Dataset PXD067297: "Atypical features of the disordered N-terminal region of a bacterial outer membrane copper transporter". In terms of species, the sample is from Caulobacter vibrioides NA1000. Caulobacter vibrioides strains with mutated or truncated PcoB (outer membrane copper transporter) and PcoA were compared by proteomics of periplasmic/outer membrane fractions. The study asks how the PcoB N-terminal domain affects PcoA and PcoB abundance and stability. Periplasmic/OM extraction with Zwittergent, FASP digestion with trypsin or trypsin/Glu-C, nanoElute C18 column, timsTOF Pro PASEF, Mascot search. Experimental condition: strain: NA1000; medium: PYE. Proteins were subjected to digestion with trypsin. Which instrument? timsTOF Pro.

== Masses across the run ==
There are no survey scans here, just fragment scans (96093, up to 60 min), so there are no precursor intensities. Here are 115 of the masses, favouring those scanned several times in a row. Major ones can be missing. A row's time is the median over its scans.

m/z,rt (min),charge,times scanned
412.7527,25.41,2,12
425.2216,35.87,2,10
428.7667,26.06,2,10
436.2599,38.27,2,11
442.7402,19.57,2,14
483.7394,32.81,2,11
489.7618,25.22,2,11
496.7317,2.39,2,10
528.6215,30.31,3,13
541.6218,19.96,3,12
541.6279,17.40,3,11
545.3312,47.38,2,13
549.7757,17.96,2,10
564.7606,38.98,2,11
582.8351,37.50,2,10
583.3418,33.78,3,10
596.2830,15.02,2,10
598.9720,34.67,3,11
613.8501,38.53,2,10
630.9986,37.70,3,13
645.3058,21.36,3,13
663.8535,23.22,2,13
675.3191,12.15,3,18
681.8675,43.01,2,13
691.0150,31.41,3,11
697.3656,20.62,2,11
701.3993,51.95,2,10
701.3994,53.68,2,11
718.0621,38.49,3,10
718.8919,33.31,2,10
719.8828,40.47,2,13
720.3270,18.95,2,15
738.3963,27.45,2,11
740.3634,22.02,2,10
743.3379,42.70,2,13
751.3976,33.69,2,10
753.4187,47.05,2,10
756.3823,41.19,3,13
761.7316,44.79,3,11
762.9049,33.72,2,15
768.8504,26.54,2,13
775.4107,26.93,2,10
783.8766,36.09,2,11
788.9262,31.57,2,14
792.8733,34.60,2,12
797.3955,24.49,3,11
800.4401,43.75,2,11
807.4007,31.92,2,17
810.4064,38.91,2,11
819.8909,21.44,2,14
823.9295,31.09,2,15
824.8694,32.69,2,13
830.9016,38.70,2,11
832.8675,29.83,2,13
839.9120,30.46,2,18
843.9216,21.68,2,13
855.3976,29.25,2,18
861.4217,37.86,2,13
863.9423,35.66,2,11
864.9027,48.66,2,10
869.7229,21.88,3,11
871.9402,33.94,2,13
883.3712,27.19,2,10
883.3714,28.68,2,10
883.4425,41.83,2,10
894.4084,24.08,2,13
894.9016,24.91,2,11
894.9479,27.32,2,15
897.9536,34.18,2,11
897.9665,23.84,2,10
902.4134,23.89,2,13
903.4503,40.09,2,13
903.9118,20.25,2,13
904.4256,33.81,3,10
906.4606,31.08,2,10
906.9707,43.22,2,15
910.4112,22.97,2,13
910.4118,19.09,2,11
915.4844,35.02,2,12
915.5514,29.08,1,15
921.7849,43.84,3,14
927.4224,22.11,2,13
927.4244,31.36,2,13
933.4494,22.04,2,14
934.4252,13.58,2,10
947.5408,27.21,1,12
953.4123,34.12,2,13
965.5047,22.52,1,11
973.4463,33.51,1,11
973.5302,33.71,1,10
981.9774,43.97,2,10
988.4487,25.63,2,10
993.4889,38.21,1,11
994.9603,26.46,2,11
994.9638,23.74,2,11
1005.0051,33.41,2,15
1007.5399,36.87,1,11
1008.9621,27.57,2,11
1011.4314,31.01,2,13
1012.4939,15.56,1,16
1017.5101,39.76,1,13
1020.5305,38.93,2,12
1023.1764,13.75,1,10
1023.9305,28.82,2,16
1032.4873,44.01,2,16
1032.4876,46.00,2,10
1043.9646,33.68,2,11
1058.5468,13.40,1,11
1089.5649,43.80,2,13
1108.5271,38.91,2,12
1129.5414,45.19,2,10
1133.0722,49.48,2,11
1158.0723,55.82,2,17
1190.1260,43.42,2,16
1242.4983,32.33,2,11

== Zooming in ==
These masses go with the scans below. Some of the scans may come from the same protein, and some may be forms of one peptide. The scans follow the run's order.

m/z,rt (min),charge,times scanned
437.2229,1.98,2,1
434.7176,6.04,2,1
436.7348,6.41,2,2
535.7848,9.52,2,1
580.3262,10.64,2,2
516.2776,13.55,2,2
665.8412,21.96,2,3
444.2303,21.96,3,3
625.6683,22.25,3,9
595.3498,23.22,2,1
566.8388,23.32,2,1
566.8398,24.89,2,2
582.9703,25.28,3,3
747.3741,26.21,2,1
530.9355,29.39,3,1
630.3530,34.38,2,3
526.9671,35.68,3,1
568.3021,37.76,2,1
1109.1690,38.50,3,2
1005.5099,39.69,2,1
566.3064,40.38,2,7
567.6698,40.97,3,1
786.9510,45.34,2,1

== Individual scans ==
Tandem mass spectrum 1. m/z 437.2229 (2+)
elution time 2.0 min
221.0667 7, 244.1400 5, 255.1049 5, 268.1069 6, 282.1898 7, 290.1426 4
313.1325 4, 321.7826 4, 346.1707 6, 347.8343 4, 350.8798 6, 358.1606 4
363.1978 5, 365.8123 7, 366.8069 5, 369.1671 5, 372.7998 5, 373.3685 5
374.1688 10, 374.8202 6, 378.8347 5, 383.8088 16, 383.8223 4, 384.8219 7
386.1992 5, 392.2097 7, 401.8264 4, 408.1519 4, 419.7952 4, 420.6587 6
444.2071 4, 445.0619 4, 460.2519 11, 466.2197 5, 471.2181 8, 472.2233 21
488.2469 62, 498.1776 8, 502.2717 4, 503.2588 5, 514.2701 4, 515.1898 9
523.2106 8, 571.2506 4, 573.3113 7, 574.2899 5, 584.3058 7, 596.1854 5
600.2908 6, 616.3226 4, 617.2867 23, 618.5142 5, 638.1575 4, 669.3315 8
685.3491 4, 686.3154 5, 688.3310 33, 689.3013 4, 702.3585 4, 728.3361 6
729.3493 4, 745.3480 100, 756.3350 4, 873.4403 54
Fragment annotation:
m/z 290.1426: y2 +DR
m/z 488.2469: y4 +PT
m/z 617.2867: y5 +Q[Deamidated]
m/z 688.3310: y6 +A
m/z 745.3480: y7 +G
m/z 386.1992: b4
m/z 584.3058: b6 +PT
m/z 374.1688: y3-NH3
m/z 471.2181: y4-NH3
m/z 873.4403: p
Hits:
1. KGAQ[Deamidated]PTDR	98%
Protein: Small ribosomal subunit protein bS16 (rpsP, B8GVS9)

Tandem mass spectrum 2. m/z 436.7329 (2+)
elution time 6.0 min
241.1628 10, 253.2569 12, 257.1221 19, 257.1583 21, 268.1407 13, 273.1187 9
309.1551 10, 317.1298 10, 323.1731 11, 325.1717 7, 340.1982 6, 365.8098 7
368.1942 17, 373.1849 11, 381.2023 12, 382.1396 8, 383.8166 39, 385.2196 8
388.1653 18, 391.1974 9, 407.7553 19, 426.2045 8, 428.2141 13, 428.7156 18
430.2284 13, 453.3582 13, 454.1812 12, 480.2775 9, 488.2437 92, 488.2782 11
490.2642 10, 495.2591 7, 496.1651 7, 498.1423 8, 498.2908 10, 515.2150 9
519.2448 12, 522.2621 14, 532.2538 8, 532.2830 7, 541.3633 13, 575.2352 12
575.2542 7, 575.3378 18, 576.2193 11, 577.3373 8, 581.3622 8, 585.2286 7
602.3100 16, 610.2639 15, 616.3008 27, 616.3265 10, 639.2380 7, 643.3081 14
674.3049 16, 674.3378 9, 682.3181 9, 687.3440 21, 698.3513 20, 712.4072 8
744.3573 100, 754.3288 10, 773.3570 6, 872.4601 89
Relative to scan 1, the neutral mass is about 0.98 Da lighter. The peaks in common include scan 1's y4. Moved by the same mass: that scan's b4 to 385.2196, y5 to 616.3008, y6 to 687.3440, y7 to 744.3573.
Fragment annotation:
m/z 391.1974: y3 +TDR
m/z 488.2437: y4 +P
m/z 616.3008: y5 +Q
m/z 687.3440: y6 +A
m/z 744.3573: y7 +G
m/z 257.1583: b3 +KGA
m/z 385.2196: b4 +Q
m/z 698.3513: b7 +PTD
m/z 273.1187: y2-NH3
m/z 373.1849: y3-H2O
m/z 368.1942: b4-NH3
m/z 428.2141: p-NH3++
m/z 872.4601: p
m/z 257.1221: int(GAQ)
Hits:
1. KGAQPTDR	99%
Protein: Small ribosomal subunit protein bS16 (rpsP, B8GVS9)

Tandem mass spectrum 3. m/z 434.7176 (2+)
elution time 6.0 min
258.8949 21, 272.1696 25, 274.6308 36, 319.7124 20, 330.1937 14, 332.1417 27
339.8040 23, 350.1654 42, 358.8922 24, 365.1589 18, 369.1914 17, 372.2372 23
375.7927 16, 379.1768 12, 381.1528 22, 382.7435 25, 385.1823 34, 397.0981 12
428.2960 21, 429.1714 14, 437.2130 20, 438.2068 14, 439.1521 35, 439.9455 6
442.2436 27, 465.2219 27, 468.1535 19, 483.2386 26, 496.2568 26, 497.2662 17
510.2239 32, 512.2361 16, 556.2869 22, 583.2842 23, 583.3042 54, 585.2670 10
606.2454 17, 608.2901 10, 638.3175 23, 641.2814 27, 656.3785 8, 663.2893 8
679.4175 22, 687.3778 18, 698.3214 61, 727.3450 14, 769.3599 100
Fragment annotation:
m/z 272.1696: y2 +PR
m/z 496.2568: y4 +HS
m/z 583.3042: y5 +S
m/z 698.3214: y6 +D
m/z 769.3599: y7 +A
m/z 385.1823: y7++
m/z 510.2239: b5
Hits:
1. VADSHSPR	99%
Protein: Small ribosomal subunit protein bS16 (rpsP, B8GVS9)

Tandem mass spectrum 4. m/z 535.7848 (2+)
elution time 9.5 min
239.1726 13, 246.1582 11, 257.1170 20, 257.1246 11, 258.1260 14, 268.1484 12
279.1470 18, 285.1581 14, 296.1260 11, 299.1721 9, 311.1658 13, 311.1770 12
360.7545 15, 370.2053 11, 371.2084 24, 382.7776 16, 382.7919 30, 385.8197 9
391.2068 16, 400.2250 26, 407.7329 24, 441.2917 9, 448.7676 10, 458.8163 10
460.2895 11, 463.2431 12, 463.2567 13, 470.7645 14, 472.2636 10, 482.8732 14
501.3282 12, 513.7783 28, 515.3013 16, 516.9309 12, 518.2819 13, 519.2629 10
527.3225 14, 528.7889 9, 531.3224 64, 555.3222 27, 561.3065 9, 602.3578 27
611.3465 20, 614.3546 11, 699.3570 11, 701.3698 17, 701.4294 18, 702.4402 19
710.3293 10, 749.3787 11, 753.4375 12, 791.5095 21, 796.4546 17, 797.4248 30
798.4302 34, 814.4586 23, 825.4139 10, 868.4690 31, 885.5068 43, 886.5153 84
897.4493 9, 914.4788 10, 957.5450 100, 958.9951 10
Fragment annotation: none
Hits: unassigned

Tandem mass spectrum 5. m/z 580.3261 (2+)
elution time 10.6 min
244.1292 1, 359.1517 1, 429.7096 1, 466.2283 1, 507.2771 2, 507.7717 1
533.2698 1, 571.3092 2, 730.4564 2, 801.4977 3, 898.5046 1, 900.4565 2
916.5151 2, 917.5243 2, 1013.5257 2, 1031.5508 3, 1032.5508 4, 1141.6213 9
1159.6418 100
Fragment annotation:
m/z 730.4564: y6
m/z 801.4977: y7 +A
m/z 916.5151: y8 +D
m/z 1031.5508: y9 +D
m/z 244.1292: b2 +KD
m/z 359.1517: b3 +D
m/z 900.4565: b8
m/z 1013.5257: b9 +L
m/z 507.2771: b9++
m/z 898.5046: y8-H2O
m/z 507.7717: y9-NH3++
m/z 571.3092: p-H2O++
m/z 1159.6418: p
Hits:
1. KDDANRVTLK	99%
Protein: Small ribosomal subunit protein bS16 (rpsP, B8GVS9)

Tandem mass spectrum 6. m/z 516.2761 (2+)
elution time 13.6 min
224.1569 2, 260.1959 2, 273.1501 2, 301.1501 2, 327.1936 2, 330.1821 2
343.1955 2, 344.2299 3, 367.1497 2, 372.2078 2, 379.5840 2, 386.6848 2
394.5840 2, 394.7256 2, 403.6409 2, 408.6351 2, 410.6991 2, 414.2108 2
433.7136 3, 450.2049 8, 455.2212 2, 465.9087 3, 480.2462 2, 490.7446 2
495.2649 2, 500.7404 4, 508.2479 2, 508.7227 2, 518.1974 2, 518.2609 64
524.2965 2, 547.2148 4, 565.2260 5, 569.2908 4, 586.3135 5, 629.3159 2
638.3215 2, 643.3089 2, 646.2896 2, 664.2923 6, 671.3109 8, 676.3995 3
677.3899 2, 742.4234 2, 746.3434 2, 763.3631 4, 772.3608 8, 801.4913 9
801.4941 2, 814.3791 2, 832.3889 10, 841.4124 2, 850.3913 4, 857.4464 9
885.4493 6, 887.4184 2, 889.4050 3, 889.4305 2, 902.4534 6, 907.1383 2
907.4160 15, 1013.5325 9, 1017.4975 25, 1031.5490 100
Fragment annotation:
m/z 260.1959: y2 +LK
m/z 801.4941: y7
m/z 671.3109: b6
m/z 772.3608: b7 +T
m/z 386.6848: b7++
m/z 885.4493: b8 +L
m/z 857.4464: a8
m/z 1031.5490: p
Hits:
1. DDANRVTLK	90%
Protein: Small ribosomal subunit protein bS16 (rpsP, B8GVS9)

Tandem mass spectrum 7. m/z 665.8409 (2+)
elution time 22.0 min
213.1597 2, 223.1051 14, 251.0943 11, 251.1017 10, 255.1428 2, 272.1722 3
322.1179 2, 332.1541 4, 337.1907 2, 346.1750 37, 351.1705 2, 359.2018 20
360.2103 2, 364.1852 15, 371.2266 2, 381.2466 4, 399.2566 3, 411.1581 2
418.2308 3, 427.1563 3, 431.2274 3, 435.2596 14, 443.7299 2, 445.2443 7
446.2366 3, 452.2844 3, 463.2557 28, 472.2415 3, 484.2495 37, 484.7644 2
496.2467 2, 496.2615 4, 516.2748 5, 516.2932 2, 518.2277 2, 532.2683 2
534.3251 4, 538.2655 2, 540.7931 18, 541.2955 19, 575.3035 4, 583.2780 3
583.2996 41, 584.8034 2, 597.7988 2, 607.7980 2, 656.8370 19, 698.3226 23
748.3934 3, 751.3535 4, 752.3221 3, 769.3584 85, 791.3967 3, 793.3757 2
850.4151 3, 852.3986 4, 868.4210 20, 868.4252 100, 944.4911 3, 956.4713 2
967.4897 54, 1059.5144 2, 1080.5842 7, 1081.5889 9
Against scan 3, this peptide measures about 462.25 Da heavier. Recurring here: scan 3's y2, y4, y5, y6 and y7.
Fragment annotation:
m/z 272.1722: y2 +PR
m/z 359.2018: y3 +S
m/z 496.2615: y4 +H
m/z 583.2996: y5 +S
m/z 698.3226: y6 +D
m/z 769.3584: y7 +A
m/z 868.4252: y8 +V
m/z 967.4897: y9 +V
m/z 484.2495: y9++
m/z 1080.5842: y10 +I
m/z 540.7931: y10++
m/z 251.1017: b2 +YS
m/z 364.1852: b3 +I
m/z 463.2557: b4 +V
m/z 748.3934: b7 +VAD
m/z 1059.5144: b10 +SHS
m/z 255.1428: y2-NH3
m/z 751.3535: y7-H2O
m/z 752.3221: y7-NH3
m/z 850.4151: y8-H2O
m/z 575.3035: y11-H2O++
m/z 346.1750: b3-H2O
m/z 445.2443: b4-H2O
m/z 223.1051: a2
m/z 435.2596: a4
m/z 656.8370: p-H2O++
m/z 213.1597: int(IV)
m/z 427.1563: int(DSHS)
m/z 541.2955: y10++ 13C
m/z 1081.5889: y10 13C
Hits:
1. YSIVVADSHSPR	99%
Protein: Small ribosomal subunit protein bS16 (rpsP, B8GVS9)

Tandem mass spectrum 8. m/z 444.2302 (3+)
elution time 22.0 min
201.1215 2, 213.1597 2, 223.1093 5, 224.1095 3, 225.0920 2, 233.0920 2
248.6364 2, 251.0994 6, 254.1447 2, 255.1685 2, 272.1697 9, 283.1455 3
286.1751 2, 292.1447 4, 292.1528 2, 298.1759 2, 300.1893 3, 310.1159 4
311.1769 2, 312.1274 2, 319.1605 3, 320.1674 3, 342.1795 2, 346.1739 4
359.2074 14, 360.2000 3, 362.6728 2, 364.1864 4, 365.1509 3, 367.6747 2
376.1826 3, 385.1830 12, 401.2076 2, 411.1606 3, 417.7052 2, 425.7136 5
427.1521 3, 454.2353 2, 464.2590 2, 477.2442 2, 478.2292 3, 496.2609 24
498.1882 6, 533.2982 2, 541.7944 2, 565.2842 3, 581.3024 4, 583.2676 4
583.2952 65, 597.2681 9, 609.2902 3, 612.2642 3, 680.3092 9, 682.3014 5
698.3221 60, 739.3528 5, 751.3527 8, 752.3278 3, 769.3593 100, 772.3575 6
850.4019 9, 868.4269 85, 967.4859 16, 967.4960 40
The same neutral mass as scan 7, in a different charge state and at about the same time. Shared peaks include scan 7's y2, y3, y4, y5, y6, y7, y8 and y9.
Fragment annotation:
m/z 272.1697: y2 +PR
m/z 359.2074: y3 +S
m/z 496.2609: y4 +H
m/z 248.6364: y4++
m/z 583.2952: y5 +S
m/z 292.1528: y5++
m/z 698.3221: y6 +D
m/z 769.3593: y7 +A
m/z 385.1830: y7++
m/z 868.4269: y8 +V
m/z 967.4960: y9 +V
m/z 251.0994: b2 +YS
m/z 364.1864: b3 +I
m/z 342.1795: y3-NH3
m/z 565.2842: y5-H2O
m/z 283.1455: y5-H2O++
m/z 680.3092: y6-H2O
m/z 751.3527: y7-H2O
m/z 752.3278: y7-NH3
m/z 425.7136: y8-H2O++
m/z 233.0920: b2-H2O
m/z 346.1739: b3-H2O
m/z 223.1093: a2
m/z 201.1215: int(SI)
m/z 213.1597: int(IV)
m/z 300.1893: int(SIV)
m/z 411.1606: int(ADSH)
Hits:
1. YSIVVADSHSPR	99%
Protein: Small ribosomal subunit protein bS16 (rpsP, B8GVS9)

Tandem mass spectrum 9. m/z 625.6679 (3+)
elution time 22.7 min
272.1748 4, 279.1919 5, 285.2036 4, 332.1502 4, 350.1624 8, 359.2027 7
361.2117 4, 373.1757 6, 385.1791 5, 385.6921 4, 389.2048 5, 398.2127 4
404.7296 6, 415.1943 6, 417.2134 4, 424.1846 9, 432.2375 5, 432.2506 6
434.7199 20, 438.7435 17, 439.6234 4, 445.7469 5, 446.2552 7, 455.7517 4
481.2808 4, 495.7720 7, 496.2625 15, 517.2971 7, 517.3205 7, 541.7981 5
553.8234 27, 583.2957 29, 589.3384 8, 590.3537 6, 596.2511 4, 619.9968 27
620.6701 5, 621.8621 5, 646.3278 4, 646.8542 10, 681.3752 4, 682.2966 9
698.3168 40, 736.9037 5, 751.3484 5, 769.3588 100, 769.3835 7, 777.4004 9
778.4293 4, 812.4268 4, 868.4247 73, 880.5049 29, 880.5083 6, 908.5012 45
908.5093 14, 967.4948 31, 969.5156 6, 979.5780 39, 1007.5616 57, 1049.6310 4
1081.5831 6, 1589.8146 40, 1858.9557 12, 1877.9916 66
Against scan 8, this peptide measures about 544.31 Da heavier. Recurring here: scan 8's y3, y4, y5, y6, y7, y7++, y8 and y9. Moved by the same mass: that scan's b3 to 908.5012 (b7 here).
Fragment annotation:
m/z 272.1748: y2 +PR
m/z 359.2027: y3 +S
m/z 496.2625: y4 +H
m/z 583.2957: y5 +S
m/z 698.3168: y6 +D
m/z 769.3588: y7 +A
m/z 385.1791: y7++
m/z 868.4247: y8 +V
m/z 434.7199: y8++
m/z 967.4948: y9 +V
m/z 285.2036: b2 +KR
m/z 398.2127: b6++
m/z 908.5012: b7 +I
m/z 1007.5616: b8 +V
m/z 553.8234: b9++ +V
m/z 589.3384: b10++ +A
m/z 646.8542: b11++ +D
m/z 751.3484: y7-H2O
m/z 777.4004: b6-H2O
m/z 389.2048: b6-H2O++
m/z 445.7469: b7-H2O++
m/z 495.7720: b8-NH3++
m/z 681.3752: b12-H2O++
m/z 880.5049: a7
m/z 979.5780: a8
m/z 619.9968: p-NH3+++
m/z 424.1846: int(PYY)
Hits:
1. KRPYYSIVVADSHSPR	99%
Protein: Small ribosomal subunit protein bS16 (rpsP, B8GVS9)

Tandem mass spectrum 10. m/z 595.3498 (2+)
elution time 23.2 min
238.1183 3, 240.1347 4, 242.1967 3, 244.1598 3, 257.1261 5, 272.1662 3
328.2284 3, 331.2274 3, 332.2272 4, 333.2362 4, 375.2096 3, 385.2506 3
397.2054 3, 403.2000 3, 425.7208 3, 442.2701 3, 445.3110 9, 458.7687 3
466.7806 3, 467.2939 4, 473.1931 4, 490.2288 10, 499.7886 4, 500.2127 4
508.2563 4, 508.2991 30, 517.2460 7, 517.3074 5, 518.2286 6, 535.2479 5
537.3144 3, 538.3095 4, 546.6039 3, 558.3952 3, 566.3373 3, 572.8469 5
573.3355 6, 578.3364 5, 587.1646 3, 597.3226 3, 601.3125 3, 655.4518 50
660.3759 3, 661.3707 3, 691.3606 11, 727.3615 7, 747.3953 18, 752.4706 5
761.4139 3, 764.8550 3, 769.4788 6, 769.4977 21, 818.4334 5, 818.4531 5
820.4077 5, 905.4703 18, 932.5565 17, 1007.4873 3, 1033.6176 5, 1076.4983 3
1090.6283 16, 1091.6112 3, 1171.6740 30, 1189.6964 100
Fragment annotation:
m/z 332.2272: y2 +K[Carbamidomethyl]K
m/z 445.3110: y3 +L
m/z 558.3952: y4 +L
m/z 655.4518: y5 +P
m/z 328.2284: y5++
m/z 769.4977: y6 +N
m/z 385.2506: y6++
m/z 932.5565: y7 +Y
m/z 466.7806: y7++
m/z 1033.6176: y8 +T
m/z 517.3074: y8++
m/z 1090.6283: y9 +G
m/z 535.2479: b5
m/z 752.4706: y6-NH3
m/z 508.2991: y8-H2O++
m/z 240.1347: b3-H2O
m/z 403.2000: b4-H2O
m/z 517.2460: b5-H2O
m/z 518.2286: b5-NH3
m/z 1189.6964: p
Hits:
1. VGTYNPLLK[Carbamidomethyl]K	70%
2. VGTYNPLLKK[Carbamidomethyl]	5%
Protein: Small ribosomal subunit protein bS16 (rpsP, B8GVS9), if the peptide is right

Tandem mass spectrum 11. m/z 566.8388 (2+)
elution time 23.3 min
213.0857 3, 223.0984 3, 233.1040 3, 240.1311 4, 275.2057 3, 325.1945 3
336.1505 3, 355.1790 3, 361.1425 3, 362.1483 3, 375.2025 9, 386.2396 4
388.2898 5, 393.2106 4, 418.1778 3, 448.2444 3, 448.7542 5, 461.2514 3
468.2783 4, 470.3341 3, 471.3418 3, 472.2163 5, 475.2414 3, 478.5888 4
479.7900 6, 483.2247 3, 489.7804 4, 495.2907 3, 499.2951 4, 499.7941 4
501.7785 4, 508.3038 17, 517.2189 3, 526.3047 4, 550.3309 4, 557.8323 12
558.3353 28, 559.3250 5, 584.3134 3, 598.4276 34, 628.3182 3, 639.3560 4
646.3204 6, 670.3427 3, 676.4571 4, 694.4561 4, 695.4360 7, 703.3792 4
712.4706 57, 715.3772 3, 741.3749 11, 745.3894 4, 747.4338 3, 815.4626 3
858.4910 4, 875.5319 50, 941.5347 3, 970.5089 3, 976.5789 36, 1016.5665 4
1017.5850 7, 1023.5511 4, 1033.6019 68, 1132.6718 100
Fragment annotation:
m/z 275.2057: y2 +KK
m/z 388.2898: y3 +L
m/z 598.4276: y5 +PL
m/z 712.4706: y6 +N
m/z 875.5319: y7 +Y
m/z 976.5789: y8 +T
m/z 1033.6019: y9 +G
m/z 745.3894: b7
m/z 479.7900: y8-H2O++
m/z 1016.5665: y9-NH3
m/z 508.3038: y9-H2O++
m/z 240.1311: b3-H2O
m/z 557.8323: p-H2O++
m/z 1132.6718: p
Hits:
1. VGTYNPLLKK	99%
Protein: Small ribosomal subunit protein bS16 (rpsP, B8GVS9)

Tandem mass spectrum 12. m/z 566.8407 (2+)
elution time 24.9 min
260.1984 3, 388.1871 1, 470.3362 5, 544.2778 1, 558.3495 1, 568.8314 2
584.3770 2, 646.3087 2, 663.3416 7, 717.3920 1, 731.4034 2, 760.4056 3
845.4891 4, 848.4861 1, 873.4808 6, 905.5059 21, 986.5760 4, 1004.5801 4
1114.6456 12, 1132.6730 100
Fragment annotation:
m/z 260.1984: y2 +LK
m/z 470.3362: y4 +PL
m/z 584.3770: y5 +N
m/z 848.4861: y7 +TY
m/z 905.5059: y8 +G
m/z 1004.5801: y9 +V
m/z 663.3416: b6
m/z 760.4056: b7 +P
m/z 873.4808: b8 +L
m/z 986.5760: b9 +L
m/z 646.3087: b6-NH3
m/z 845.4891: a8
m/z 1132.6730: p
Hits:
1. KVGTYNPLLK	99%
Protein: Small ribosomal subunit protein bS16 (rpsP, B8GVS9)

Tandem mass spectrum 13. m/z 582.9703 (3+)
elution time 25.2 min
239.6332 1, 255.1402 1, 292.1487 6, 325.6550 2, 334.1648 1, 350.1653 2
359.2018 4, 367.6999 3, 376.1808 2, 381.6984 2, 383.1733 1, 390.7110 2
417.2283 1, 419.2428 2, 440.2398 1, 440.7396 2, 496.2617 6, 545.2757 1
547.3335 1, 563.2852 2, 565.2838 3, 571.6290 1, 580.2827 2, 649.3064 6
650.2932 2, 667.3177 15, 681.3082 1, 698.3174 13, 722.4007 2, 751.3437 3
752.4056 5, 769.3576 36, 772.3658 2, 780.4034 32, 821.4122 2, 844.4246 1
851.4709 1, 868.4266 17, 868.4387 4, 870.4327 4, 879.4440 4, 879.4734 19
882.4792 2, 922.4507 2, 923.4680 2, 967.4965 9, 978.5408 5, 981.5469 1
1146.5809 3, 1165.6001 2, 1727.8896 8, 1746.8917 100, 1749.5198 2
Compared with scan 9, this peptide measures about 128.09 Da lighter. Shared peaks include that scan's y3, y4, y6, y7, y8 and y9. Moved by the same mass, divided by the ion's charge: scan 9's b6++ to 334.1648 (b5++ here), b7 to 780.4034 (b6 here), b8 to 879.4734 (b7 here).
Fragment annotation:
m/z 359.2018: y3 +SPR
m/z 496.2617: y4 +H
m/z 292.1487: y5++ +S
m/z 698.3174: y6 +D
m/z 769.3576: y7 +A
m/z 868.4266: y8 +V
m/z 967.4965: y9 +V
m/z 417.2283: b3 +RPY
m/z 580.2827: b4 +Y
m/z 667.3177: b5 +S
m/z 334.1648: b5++
m/z 780.4034: b6 +I
m/z 390.7110: b6++
m/z 879.4734: b7 +V
m/z 440.2398: b7++
m/z 978.5408: b8 +V
m/z 255.1402: y2-NH3
m/z 239.6332: y4-H2O++
m/z 565.2838: y5-H2O
m/z 751.3437: y7-H2O
m/z 376.1808: y7-H2O++
m/z 649.3064: b5-H2O
m/z 650.2932: b5-NH3
m/z 325.6550: b5-NH3++
m/z 381.6984: b6-H2O++
m/z 1146.5809: b10-H2O
m/z 752.4056: a6
m/z 851.4709: a7
m/z 1746.8917: p
Hits:
1. RPYYSIVVADSHSPR	99%
Protein: Small ribosomal subunit protein bS16 (rpsP, B8GVS9)

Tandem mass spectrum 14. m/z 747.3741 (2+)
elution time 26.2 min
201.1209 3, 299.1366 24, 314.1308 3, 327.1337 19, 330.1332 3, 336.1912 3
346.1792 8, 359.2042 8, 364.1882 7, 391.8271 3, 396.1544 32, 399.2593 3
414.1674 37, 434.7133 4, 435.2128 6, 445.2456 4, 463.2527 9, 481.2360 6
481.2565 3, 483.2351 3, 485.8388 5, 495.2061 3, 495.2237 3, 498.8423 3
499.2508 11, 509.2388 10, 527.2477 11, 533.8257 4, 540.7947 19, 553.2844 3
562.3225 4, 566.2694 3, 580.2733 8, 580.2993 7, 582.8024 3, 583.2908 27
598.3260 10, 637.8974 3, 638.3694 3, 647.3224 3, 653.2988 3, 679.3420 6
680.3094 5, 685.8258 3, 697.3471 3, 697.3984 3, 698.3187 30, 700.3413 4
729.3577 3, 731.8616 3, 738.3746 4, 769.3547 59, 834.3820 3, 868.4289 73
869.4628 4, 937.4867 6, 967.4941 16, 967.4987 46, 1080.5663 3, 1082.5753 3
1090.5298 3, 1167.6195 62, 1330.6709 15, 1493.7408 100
Relative to scan 8, the neutral mass is about 163.06 Da heavier. Recurring here: scan 8's y3, y5, y6, y7, y8 and y9. Shifted by that mass: that scan's b2 to 414.1674 (b3 here), b3 to 527.2477 (b4 here).
Fragment annotation:
m/z 359.2042: y3 +SPR
m/z 583.2908: y5 +SH
m/z 698.3187: y6 +D
m/z 769.3547: y7 +A
m/z 868.4289: y8 +V
m/z 434.7133: y8++
m/z 967.4941: y9 +V
m/z 1080.5663: y10 +I
m/z 540.7947: y10++
m/z 1167.6195: y11 +S
m/z 1330.6709: y12 +Y
m/z 327.1337: b2 +YY
m/z 414.1674: b3 +S
m/z 527.2477: b4 +I
m/z 566.2694: y5-NH3
m/z 680.3094: y6-H2O
m/z 396.1544: b3-H2O
m/z 509.2388: b4-H2O
m/z 299.1366: a2
m/z 499.2508: a4
m/z 738.3746: p-H2O++
m/z 1493.7408: p
m/z 201.1209: int(SI)
m/z 364.1882: int(YSI)
m/z 399.2593: int(SIVV)
m/z 463.2527: int(YSIV)
Hits:
1. YYSIVVADSHSPR	99%
Protein: Small ribosomal subunit protein bS16 (rpsP, B8GVS9)

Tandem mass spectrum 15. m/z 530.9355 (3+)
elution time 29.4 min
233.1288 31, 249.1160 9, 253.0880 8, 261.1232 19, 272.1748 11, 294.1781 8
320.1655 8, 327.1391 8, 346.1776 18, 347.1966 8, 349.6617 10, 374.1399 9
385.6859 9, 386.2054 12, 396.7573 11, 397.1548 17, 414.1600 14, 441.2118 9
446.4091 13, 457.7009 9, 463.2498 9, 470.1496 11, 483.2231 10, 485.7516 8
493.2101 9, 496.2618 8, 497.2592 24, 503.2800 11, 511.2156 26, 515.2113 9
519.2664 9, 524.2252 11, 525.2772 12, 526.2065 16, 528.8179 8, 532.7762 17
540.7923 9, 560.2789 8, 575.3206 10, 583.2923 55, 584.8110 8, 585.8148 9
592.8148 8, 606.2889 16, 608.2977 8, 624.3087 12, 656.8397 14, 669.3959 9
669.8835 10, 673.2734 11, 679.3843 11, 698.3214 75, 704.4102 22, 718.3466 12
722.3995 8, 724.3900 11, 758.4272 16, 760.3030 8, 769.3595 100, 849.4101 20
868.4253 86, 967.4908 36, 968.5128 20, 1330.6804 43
Compared with scan 14, the neutral mass is about 97.05 Da heavier. Recurring here: that scan's y5, y6, y7, y8, y9, y10++ and y12. Moved by the same mass: scan 14's b3 to 511.2156 (b4 here), b4 to 624.3087 (b5 here).
Fragment annotation:
m/z 272.1748: y2 +PR
m/z 496.2618: y4 +HS
m/z 583.2923: y5 +S
m/z 698.3214: y6 +D
m/z 349.6617: y6++
m/z 769.3595: y7 +A
m/z 868.4253: y8 +V
m/z 967.4908: y9 +V
m/z 540.7923: y10++ +I
m/z 1330.6804: y12 +YS
m/z 261.1232: b2 +PY
m/z 511.2156: b4 +YS
m/z 624.3087: b5 +I
m/z 656.8397: y12-H2O++
m/z 493.2101: b4-H2O
m/z 606.2889: b5-H2O
m/z 233.1288: a2
m/z 483.2231: a4
Hits:
1. PYYSIVVADSHSPR	99%
Protein: Small ribosomal subunit protein bS16 (rpsP, B8GVS9)

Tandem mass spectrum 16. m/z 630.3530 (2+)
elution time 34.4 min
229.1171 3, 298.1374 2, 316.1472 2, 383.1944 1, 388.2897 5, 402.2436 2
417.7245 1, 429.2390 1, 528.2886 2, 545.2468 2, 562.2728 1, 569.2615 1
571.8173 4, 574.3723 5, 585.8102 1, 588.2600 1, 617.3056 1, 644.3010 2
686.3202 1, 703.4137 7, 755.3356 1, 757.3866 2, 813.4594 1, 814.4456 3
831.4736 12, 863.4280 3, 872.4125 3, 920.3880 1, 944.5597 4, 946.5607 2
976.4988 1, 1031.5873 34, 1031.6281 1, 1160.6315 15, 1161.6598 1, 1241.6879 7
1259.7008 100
Fragment annotation:
m/z 388.2897: y3 +LKK
m/z 574.3723: y4 +W
m/z 703.4137: y5 +E
m/z 831.4736: y6 +Q
m/z 944.5597: y7 +I
m/z 1031.5873: y8 +S
m/z 1160.6315: y9 +E
m/z 229.1171: b2 +VE
m/z 316.1472: b3 +S
m/z 429.2390: b4 +I
m/z 872.4125: b7 +QEW
m/z 813.4594: y6-H2O
m/z 814.4456: y6-NH3
m/z 571.8173: y9-H2O++
m/z 298.1374: b3-H2O
m/z 1259.7008: p
Hits:
1. VESIQEWLKK	99%
Protein: Small ribosomal subunit protein bS16 (rpsP, B8GVS9)

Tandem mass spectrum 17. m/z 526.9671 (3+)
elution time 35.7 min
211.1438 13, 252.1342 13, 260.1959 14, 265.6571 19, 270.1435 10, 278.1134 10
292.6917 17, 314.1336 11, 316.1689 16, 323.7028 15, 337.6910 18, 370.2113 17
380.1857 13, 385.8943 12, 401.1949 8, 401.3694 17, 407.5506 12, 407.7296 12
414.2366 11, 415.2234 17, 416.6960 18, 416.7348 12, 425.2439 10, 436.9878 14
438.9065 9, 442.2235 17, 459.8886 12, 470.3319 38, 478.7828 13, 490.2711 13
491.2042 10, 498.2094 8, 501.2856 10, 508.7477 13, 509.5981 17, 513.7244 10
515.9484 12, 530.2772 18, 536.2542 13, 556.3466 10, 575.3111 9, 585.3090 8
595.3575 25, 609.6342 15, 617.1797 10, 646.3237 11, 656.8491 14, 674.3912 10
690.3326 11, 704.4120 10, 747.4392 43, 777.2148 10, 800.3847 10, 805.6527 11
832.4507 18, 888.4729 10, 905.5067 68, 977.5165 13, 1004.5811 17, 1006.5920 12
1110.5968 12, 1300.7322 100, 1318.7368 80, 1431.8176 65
Compared with scan 12, the neutral mass is about 446.21 Da heavier. The peaks in common include that scan's y2, y4, y8 and y9.
Fragment annotation:
m/z 260.1959: y2 +LK
m/z 470.3319: y4 +PL
m/z 292.6917: y5++ +N
m/z 747.4392: y6 +Y
m/z 905.5067: y8 +GT
m/z 1004.5811: y9 +V
m/z 595.3575: y10++ +K[Carbamidomethyl]
m/z 1318.7368: y11 +E
m/z 1431.8176: y12 +I
m/z 575.3111: b4
m/z 674.3912: b5 +V
m/z 337.6910: b5++
m/z 832.4507: b7 +GT
m/z 416.7348: b7++
m/z 888.4729: y8-NH3
m/z 1300.7322: y11-H2O
m/z 407.7296: b7-H2O++
m/z 977.5165: b8-H2O
m/z 211.1438: int(PL)
m/z 278.1134: int(YN)
m/z 414.2366: int(EK[Carbamidomethyl]V)
Hits:
1. FIEK[Carbamidomethyl]VGTYNPLLK	70%
Protein: Small ribosomal subunit protein bS16 (rpsP, B8GVS9), if the peptide is right

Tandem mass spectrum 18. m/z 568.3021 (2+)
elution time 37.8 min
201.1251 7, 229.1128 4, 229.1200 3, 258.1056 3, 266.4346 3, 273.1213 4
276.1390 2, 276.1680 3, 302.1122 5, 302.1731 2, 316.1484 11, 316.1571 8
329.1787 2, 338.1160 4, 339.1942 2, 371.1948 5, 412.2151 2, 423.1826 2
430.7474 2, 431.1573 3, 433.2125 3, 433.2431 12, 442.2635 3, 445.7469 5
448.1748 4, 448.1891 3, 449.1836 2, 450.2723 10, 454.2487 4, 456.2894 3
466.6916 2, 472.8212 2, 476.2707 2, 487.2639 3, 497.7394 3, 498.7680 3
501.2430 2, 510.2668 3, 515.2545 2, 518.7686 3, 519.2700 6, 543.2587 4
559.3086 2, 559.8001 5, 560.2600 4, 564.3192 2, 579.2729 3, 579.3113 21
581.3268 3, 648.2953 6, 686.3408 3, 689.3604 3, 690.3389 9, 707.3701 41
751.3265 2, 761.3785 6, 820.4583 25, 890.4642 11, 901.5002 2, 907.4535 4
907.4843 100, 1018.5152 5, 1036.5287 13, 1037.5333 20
Relative to scan 16, this peptide measures about 124.10 Da lighter. Shared peaks include scan 16's b2 and b3. Shifted by that mass: scan 16's y4 to 450.2723 (y3 here), y5 to 579.3113 (y4 here), y6 to 707.3701 (y5 here), y7 to 820.4583 (y6 here), y8 to 907.4843 (y7 here).
Fragment annotation:
m/z 450.2723: y3 +W[Trp->Kynurenin]LK
m/z 579.3113: y4 +E
m/z 707.3701: y5 +Q
m/z 820.4583: y6 +I
m/z 907.4843: y7 +S
m/z 454.2487: y7++
m/z 1036.5287: y8 +E
m/z 518.7686: y8++
m/z 229.1200: b2 +VE
m/z 316.1484: b3 +S
m/z 686.3408: b6 +IQE
m/z 433.2431: y3-NH3
m/z 689.3604: y5-H2O
m/z 690.3389: y5-NH3
m/z 890.4642: y7-NH3
m/z 1018.5152: y8-H2O
m/z 201.1251: a2
m/z 559.3086: p-H2O++
m/z 559.8001: p-NH3++
m/z 329.1787: int(SIQ)
m/z 371.1948: int(IQE)
Hits:
1. VESIQEW[Trp->Kynurenin]LK	90%
Protein: Small ribosomal subunit protein bS16 (rpsP, B8GVS9)

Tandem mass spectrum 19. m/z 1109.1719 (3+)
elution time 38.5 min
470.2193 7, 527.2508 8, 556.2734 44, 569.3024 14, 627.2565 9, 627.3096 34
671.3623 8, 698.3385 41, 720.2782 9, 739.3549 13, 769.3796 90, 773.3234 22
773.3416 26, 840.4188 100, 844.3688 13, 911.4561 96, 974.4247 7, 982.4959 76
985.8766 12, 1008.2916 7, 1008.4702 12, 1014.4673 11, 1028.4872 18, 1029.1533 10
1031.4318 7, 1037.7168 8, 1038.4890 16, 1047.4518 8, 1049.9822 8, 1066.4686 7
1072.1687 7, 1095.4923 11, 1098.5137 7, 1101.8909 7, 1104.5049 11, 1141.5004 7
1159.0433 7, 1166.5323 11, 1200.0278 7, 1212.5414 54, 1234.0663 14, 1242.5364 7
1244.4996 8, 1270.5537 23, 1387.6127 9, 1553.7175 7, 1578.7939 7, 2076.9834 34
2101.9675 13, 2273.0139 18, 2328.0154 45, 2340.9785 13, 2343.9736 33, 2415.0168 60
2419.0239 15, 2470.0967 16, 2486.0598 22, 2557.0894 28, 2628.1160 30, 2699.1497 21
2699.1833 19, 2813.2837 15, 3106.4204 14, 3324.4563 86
Fragment annotation:
m/z 2343.9736: y24
m/z 2415.0168: y25 +A
m/z 2486.0598: y26 +A
m/z 2557.0894: y27 +A
m/z 2628.1160: y28 +A
m/z 2699.1833: y29 +A
m/z 556.2734: b7
m/z 627.3096: b8 +A
m/z 698.3385: b9 +A
m/z 769.3796: b10 +A
m/z 840.4188: b11 +A
m/z 911.4561: b12 +A
m/z 982.4959: b13 +A
m/z 1578.7939: b19
Hits:
1. AAAAEAAAAAAAAPAVEEAPAEEAPAAEAPAEEASEG, carrying a sodium ion in place of a proton (+21.982 Da) at an undetermined site	40%
Protein: a variant or close relative of Small ribosomal subunit protein bS16 (rpsP, B8GVS9), if the peptide is right

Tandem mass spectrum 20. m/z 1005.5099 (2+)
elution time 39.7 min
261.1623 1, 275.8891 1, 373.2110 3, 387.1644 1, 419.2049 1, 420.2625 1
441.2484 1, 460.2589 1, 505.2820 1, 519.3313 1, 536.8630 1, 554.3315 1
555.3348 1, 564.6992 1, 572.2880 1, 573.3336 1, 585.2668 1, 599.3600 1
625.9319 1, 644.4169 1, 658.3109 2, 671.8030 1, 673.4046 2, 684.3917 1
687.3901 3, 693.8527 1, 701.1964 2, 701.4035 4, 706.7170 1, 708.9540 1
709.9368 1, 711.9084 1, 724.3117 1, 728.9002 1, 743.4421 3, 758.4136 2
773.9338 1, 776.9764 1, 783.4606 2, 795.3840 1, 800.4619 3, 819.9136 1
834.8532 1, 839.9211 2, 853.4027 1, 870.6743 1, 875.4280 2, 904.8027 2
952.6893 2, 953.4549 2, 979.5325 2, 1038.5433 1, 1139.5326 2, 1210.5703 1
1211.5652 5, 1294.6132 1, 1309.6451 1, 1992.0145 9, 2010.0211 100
Fragment annotation:
m/z 373.2110: y3 +PEK
m/z 658.3109: y6 +GNN
m/z 953.4549: y8 +TH[Carbamidomethyl]
m/z 1139.5326: y9 +W
m/z 1210.5703: y10 +A
m/z 1309.6451: y11 +V
m/z 839.9211: y15++
m/z 875.4280: y16++ +A
m/z 261.1623: b2 +FL
m/z 701.4035: b7
m/z 800.4619: b8 +V
m/z 795.3840: y14-H2O++
m/z 783.4606: b8-NH3
m/z 673.4046: a7
Hits:
1. FLAAQGLVAWTH[Carbamidomethyl]GNNPEK	30%
Protein: Small ribosomal subunit protein bS16 (rpsP, B8GVS9), if the peptide is right

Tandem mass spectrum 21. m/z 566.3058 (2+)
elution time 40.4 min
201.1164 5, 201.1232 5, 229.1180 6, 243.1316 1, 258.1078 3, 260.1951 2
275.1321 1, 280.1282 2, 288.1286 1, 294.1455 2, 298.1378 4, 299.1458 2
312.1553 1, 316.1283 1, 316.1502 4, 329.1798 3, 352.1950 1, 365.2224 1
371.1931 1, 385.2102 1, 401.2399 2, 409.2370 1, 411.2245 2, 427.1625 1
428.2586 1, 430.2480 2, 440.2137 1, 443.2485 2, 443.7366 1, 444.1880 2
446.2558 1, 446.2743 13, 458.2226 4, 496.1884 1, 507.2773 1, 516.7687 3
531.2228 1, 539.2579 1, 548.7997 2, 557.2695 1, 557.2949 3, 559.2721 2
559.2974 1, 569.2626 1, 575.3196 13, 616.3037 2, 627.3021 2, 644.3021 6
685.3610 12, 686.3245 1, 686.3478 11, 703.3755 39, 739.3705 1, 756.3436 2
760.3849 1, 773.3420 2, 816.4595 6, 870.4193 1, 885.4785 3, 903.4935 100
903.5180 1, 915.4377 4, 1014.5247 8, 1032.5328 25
Against scan 18, this peptide measures about 3.99 Da lighter. The peaks in common include that scan's b2, b3 and b6. Moved by the same mass: scan 18's y3 to 446.2743, y4 to 575.3196, y5 to 703.3755, y6 to 816.4595, y7 to 903.4935.
Fragment annotation:
m/z 260.1951: y2 +LK
m/z 446.2743: y3 +W
m/z 575.3196: y4 +E
m/z 703.3755: y5 +Q
m/z 352.1950: y5++
m/z 816.4595: y6 +I
m/z 903.4935: y7 +S
m/z 1032.5328: y8 +E
m/z 516.7687: y8++
m/z 229.1180: b2 +VE
m/z 316.1502: b3 +S
m/z 557.2949: b5 +IQ
m/z 686.3245: b6 +E
m/z 685.3610: y5-H2O
m/z 686.3478: y5-NH3
m/z 885.4785: y7-H2O
m/z 443.2485: y7-H2O++
m/z 443.7366: y7-NH3++
m/z 1014.5247: y8-H2O
m/z 298.1378: b3-H2O
m/z 411.2245: b4-H2O
m/z 201.1232: a2
m/z 258.1078: int(QE)
m/z 316.1283: int(EW)
m/z 329.1798: int(SIQ)
m/z 371.1931: int(IQE)
m/z 444.1880: int(QEW)
m/z 458.2226: int(ESIQ)
m/z 557.2695: int(IQEW)
Hits:
1. VESIQEWLK	99%
Protein: Small ribosomal subunit protein bS16 (rpsP, B8GVS9)

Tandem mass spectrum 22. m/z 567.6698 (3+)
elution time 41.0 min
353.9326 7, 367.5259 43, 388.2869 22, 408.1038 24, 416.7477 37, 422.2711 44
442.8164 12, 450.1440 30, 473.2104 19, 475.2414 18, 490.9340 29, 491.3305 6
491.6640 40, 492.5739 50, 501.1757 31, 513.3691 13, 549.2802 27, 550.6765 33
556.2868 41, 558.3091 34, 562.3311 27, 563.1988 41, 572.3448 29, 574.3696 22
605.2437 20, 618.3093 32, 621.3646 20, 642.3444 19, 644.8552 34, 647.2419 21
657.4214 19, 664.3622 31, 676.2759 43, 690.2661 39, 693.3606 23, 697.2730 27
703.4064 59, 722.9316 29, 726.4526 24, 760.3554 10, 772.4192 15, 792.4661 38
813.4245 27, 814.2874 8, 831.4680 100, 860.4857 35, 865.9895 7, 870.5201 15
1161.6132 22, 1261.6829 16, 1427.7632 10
Against scan 16, the neutral mass is about 441.30 Da heavier. Recurring here: that scan's y3, y4, y5 and y6. Shifted by that mass: that scan's b4 to 870.5201 (b8 here).
Fragment annotation:
m/z 388.2869: y3 +LKK
m/z 574.3696: y4 +W
m/z 703.4064: y5 +E
m/z 831.4680: y6 +Q
m/z 870.5201: b8
Hits:
1. VTLKVESIQEWLKK	90%
Protein: Small ribosomal subunit protein bS16 (rpsP, B8GVS9)

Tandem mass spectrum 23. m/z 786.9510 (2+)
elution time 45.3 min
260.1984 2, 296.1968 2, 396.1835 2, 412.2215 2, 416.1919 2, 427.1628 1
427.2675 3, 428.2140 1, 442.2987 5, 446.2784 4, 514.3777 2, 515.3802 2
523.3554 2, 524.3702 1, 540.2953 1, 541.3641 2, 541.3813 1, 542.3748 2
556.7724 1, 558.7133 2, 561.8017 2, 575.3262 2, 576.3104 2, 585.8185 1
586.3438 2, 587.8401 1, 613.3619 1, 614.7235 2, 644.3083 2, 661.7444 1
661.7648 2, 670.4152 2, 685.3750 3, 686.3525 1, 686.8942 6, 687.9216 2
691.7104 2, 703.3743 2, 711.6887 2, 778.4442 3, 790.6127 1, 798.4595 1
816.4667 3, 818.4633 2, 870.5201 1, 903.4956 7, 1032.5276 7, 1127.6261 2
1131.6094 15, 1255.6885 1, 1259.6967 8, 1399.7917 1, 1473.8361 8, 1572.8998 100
Against scan 22, the neutral mass is about 128.10 Da lighter. The peaks in common include that scan's b8. Shifted by that mass: that scan's y4 to 446.2784 (y3 here), y6 to 703.3743 (y5 here).
Fragment annotation:
m/z 260.1984: y2 +LK
m/z 446.2784: y3 +W
m/z 575.3262: y4 +E
m/z 703.3743: y5 +Q
m/z 816.4667: y6 +I
m/z 903.4956: y7 +S
m/z 1032.5276: y8 +E
m/z 1131.6094: y9 +V
m/z 1259.6967: y10 +K
m/z 686.8942: y11++ +L
m/z 1473.8361: y12 +T
m/z 442.2987: b4
m/z 541.3641: b5 +V
m/z 670.4152: b6 +E
m/z 870.5201: b8 +SI
m/z 1127.6261: b10 +QE
m/z 685.3750: y5-H2O
m/z 686.3525: y5-NH3
m/z 798.4595: y6-H2O
m/z 296.1968: b3-H2O
m/z 523.3554: b5-H2O
m/z 778.4442: p-NH3++
m/z 1572.8998: p
Hits:
1. VTLKVESIQEWLK	99%
Protein: Small ribosomal subunit protein bS16 (rpsP, B8GVS9)

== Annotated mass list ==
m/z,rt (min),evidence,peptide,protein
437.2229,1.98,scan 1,KGAQ[Deamidated]PTDR,rpsP
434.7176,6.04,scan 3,VADSHSPR,rpsP
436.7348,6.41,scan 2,KGAQPTDR,rpsP
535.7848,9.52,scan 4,unknown,-
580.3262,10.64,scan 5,KDDANRVTLK,rpsP
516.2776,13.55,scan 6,DDANRVTLK,rpsP
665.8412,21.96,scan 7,YSIVVADSHSPR,rpsP
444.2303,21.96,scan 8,YSIVVADSHSPR,rpsP
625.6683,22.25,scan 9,KRPYYSIVVADSHSPR,rpsP
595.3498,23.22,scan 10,VGTYNPLLK[Carbamidomethyl]K (uncertain),"rpsP, if the peptide is right"
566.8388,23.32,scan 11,VGTYNPLLKK,rpsP
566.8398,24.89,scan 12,KVGTYNPLLK,rpsP
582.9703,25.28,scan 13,RPYYSIVVADSHSPR,rpsP
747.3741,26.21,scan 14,YYSIVVADSHSPR,rpsP
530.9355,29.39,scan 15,PYYSIVVADSHSPR,rpsP
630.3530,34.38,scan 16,VESIQEWLKK,rpsP
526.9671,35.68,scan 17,FIEK[Carbamidomethyl]VGTYNPLLK (uncertain),"rpsP, if the peptide is right"
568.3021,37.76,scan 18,VESIQEW[Trp->Kynurenin]LK,rpsP
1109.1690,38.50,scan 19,"AAAAEAAAAAAAAPAVEEAPAEEAPAAEAPAEEASEG and a sodium ion in place of a proton (+21.982 Da), position not fixed by the fragments (only a guess)","a variant or close relative of rpsP, if the peptide is right"
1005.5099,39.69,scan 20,FLAAQGLVAWTH[Carbamidomethyl]GNNPEK (only a guess),"rpsP, if the peptide is right"
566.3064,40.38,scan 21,VESIQEWLK,rpsP
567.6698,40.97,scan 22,VTLKVESIQEWLKK,rpsP
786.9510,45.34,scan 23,VTLKVESIQEWLK,rpsP

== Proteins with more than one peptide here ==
- Scans 1, 2, 3, 5, 6, 7, 8, 9, 11, 12, 13, 14, 15, 16, 18, 21, 22 and 23: 15 peptides of Small ribosomal subunit protein bS16 (rpsP, B8GVS9). These scans cover residues 13-28 and 35-71 of its 165 residues. Scans 10, 17, 19 and 20 may belong here too.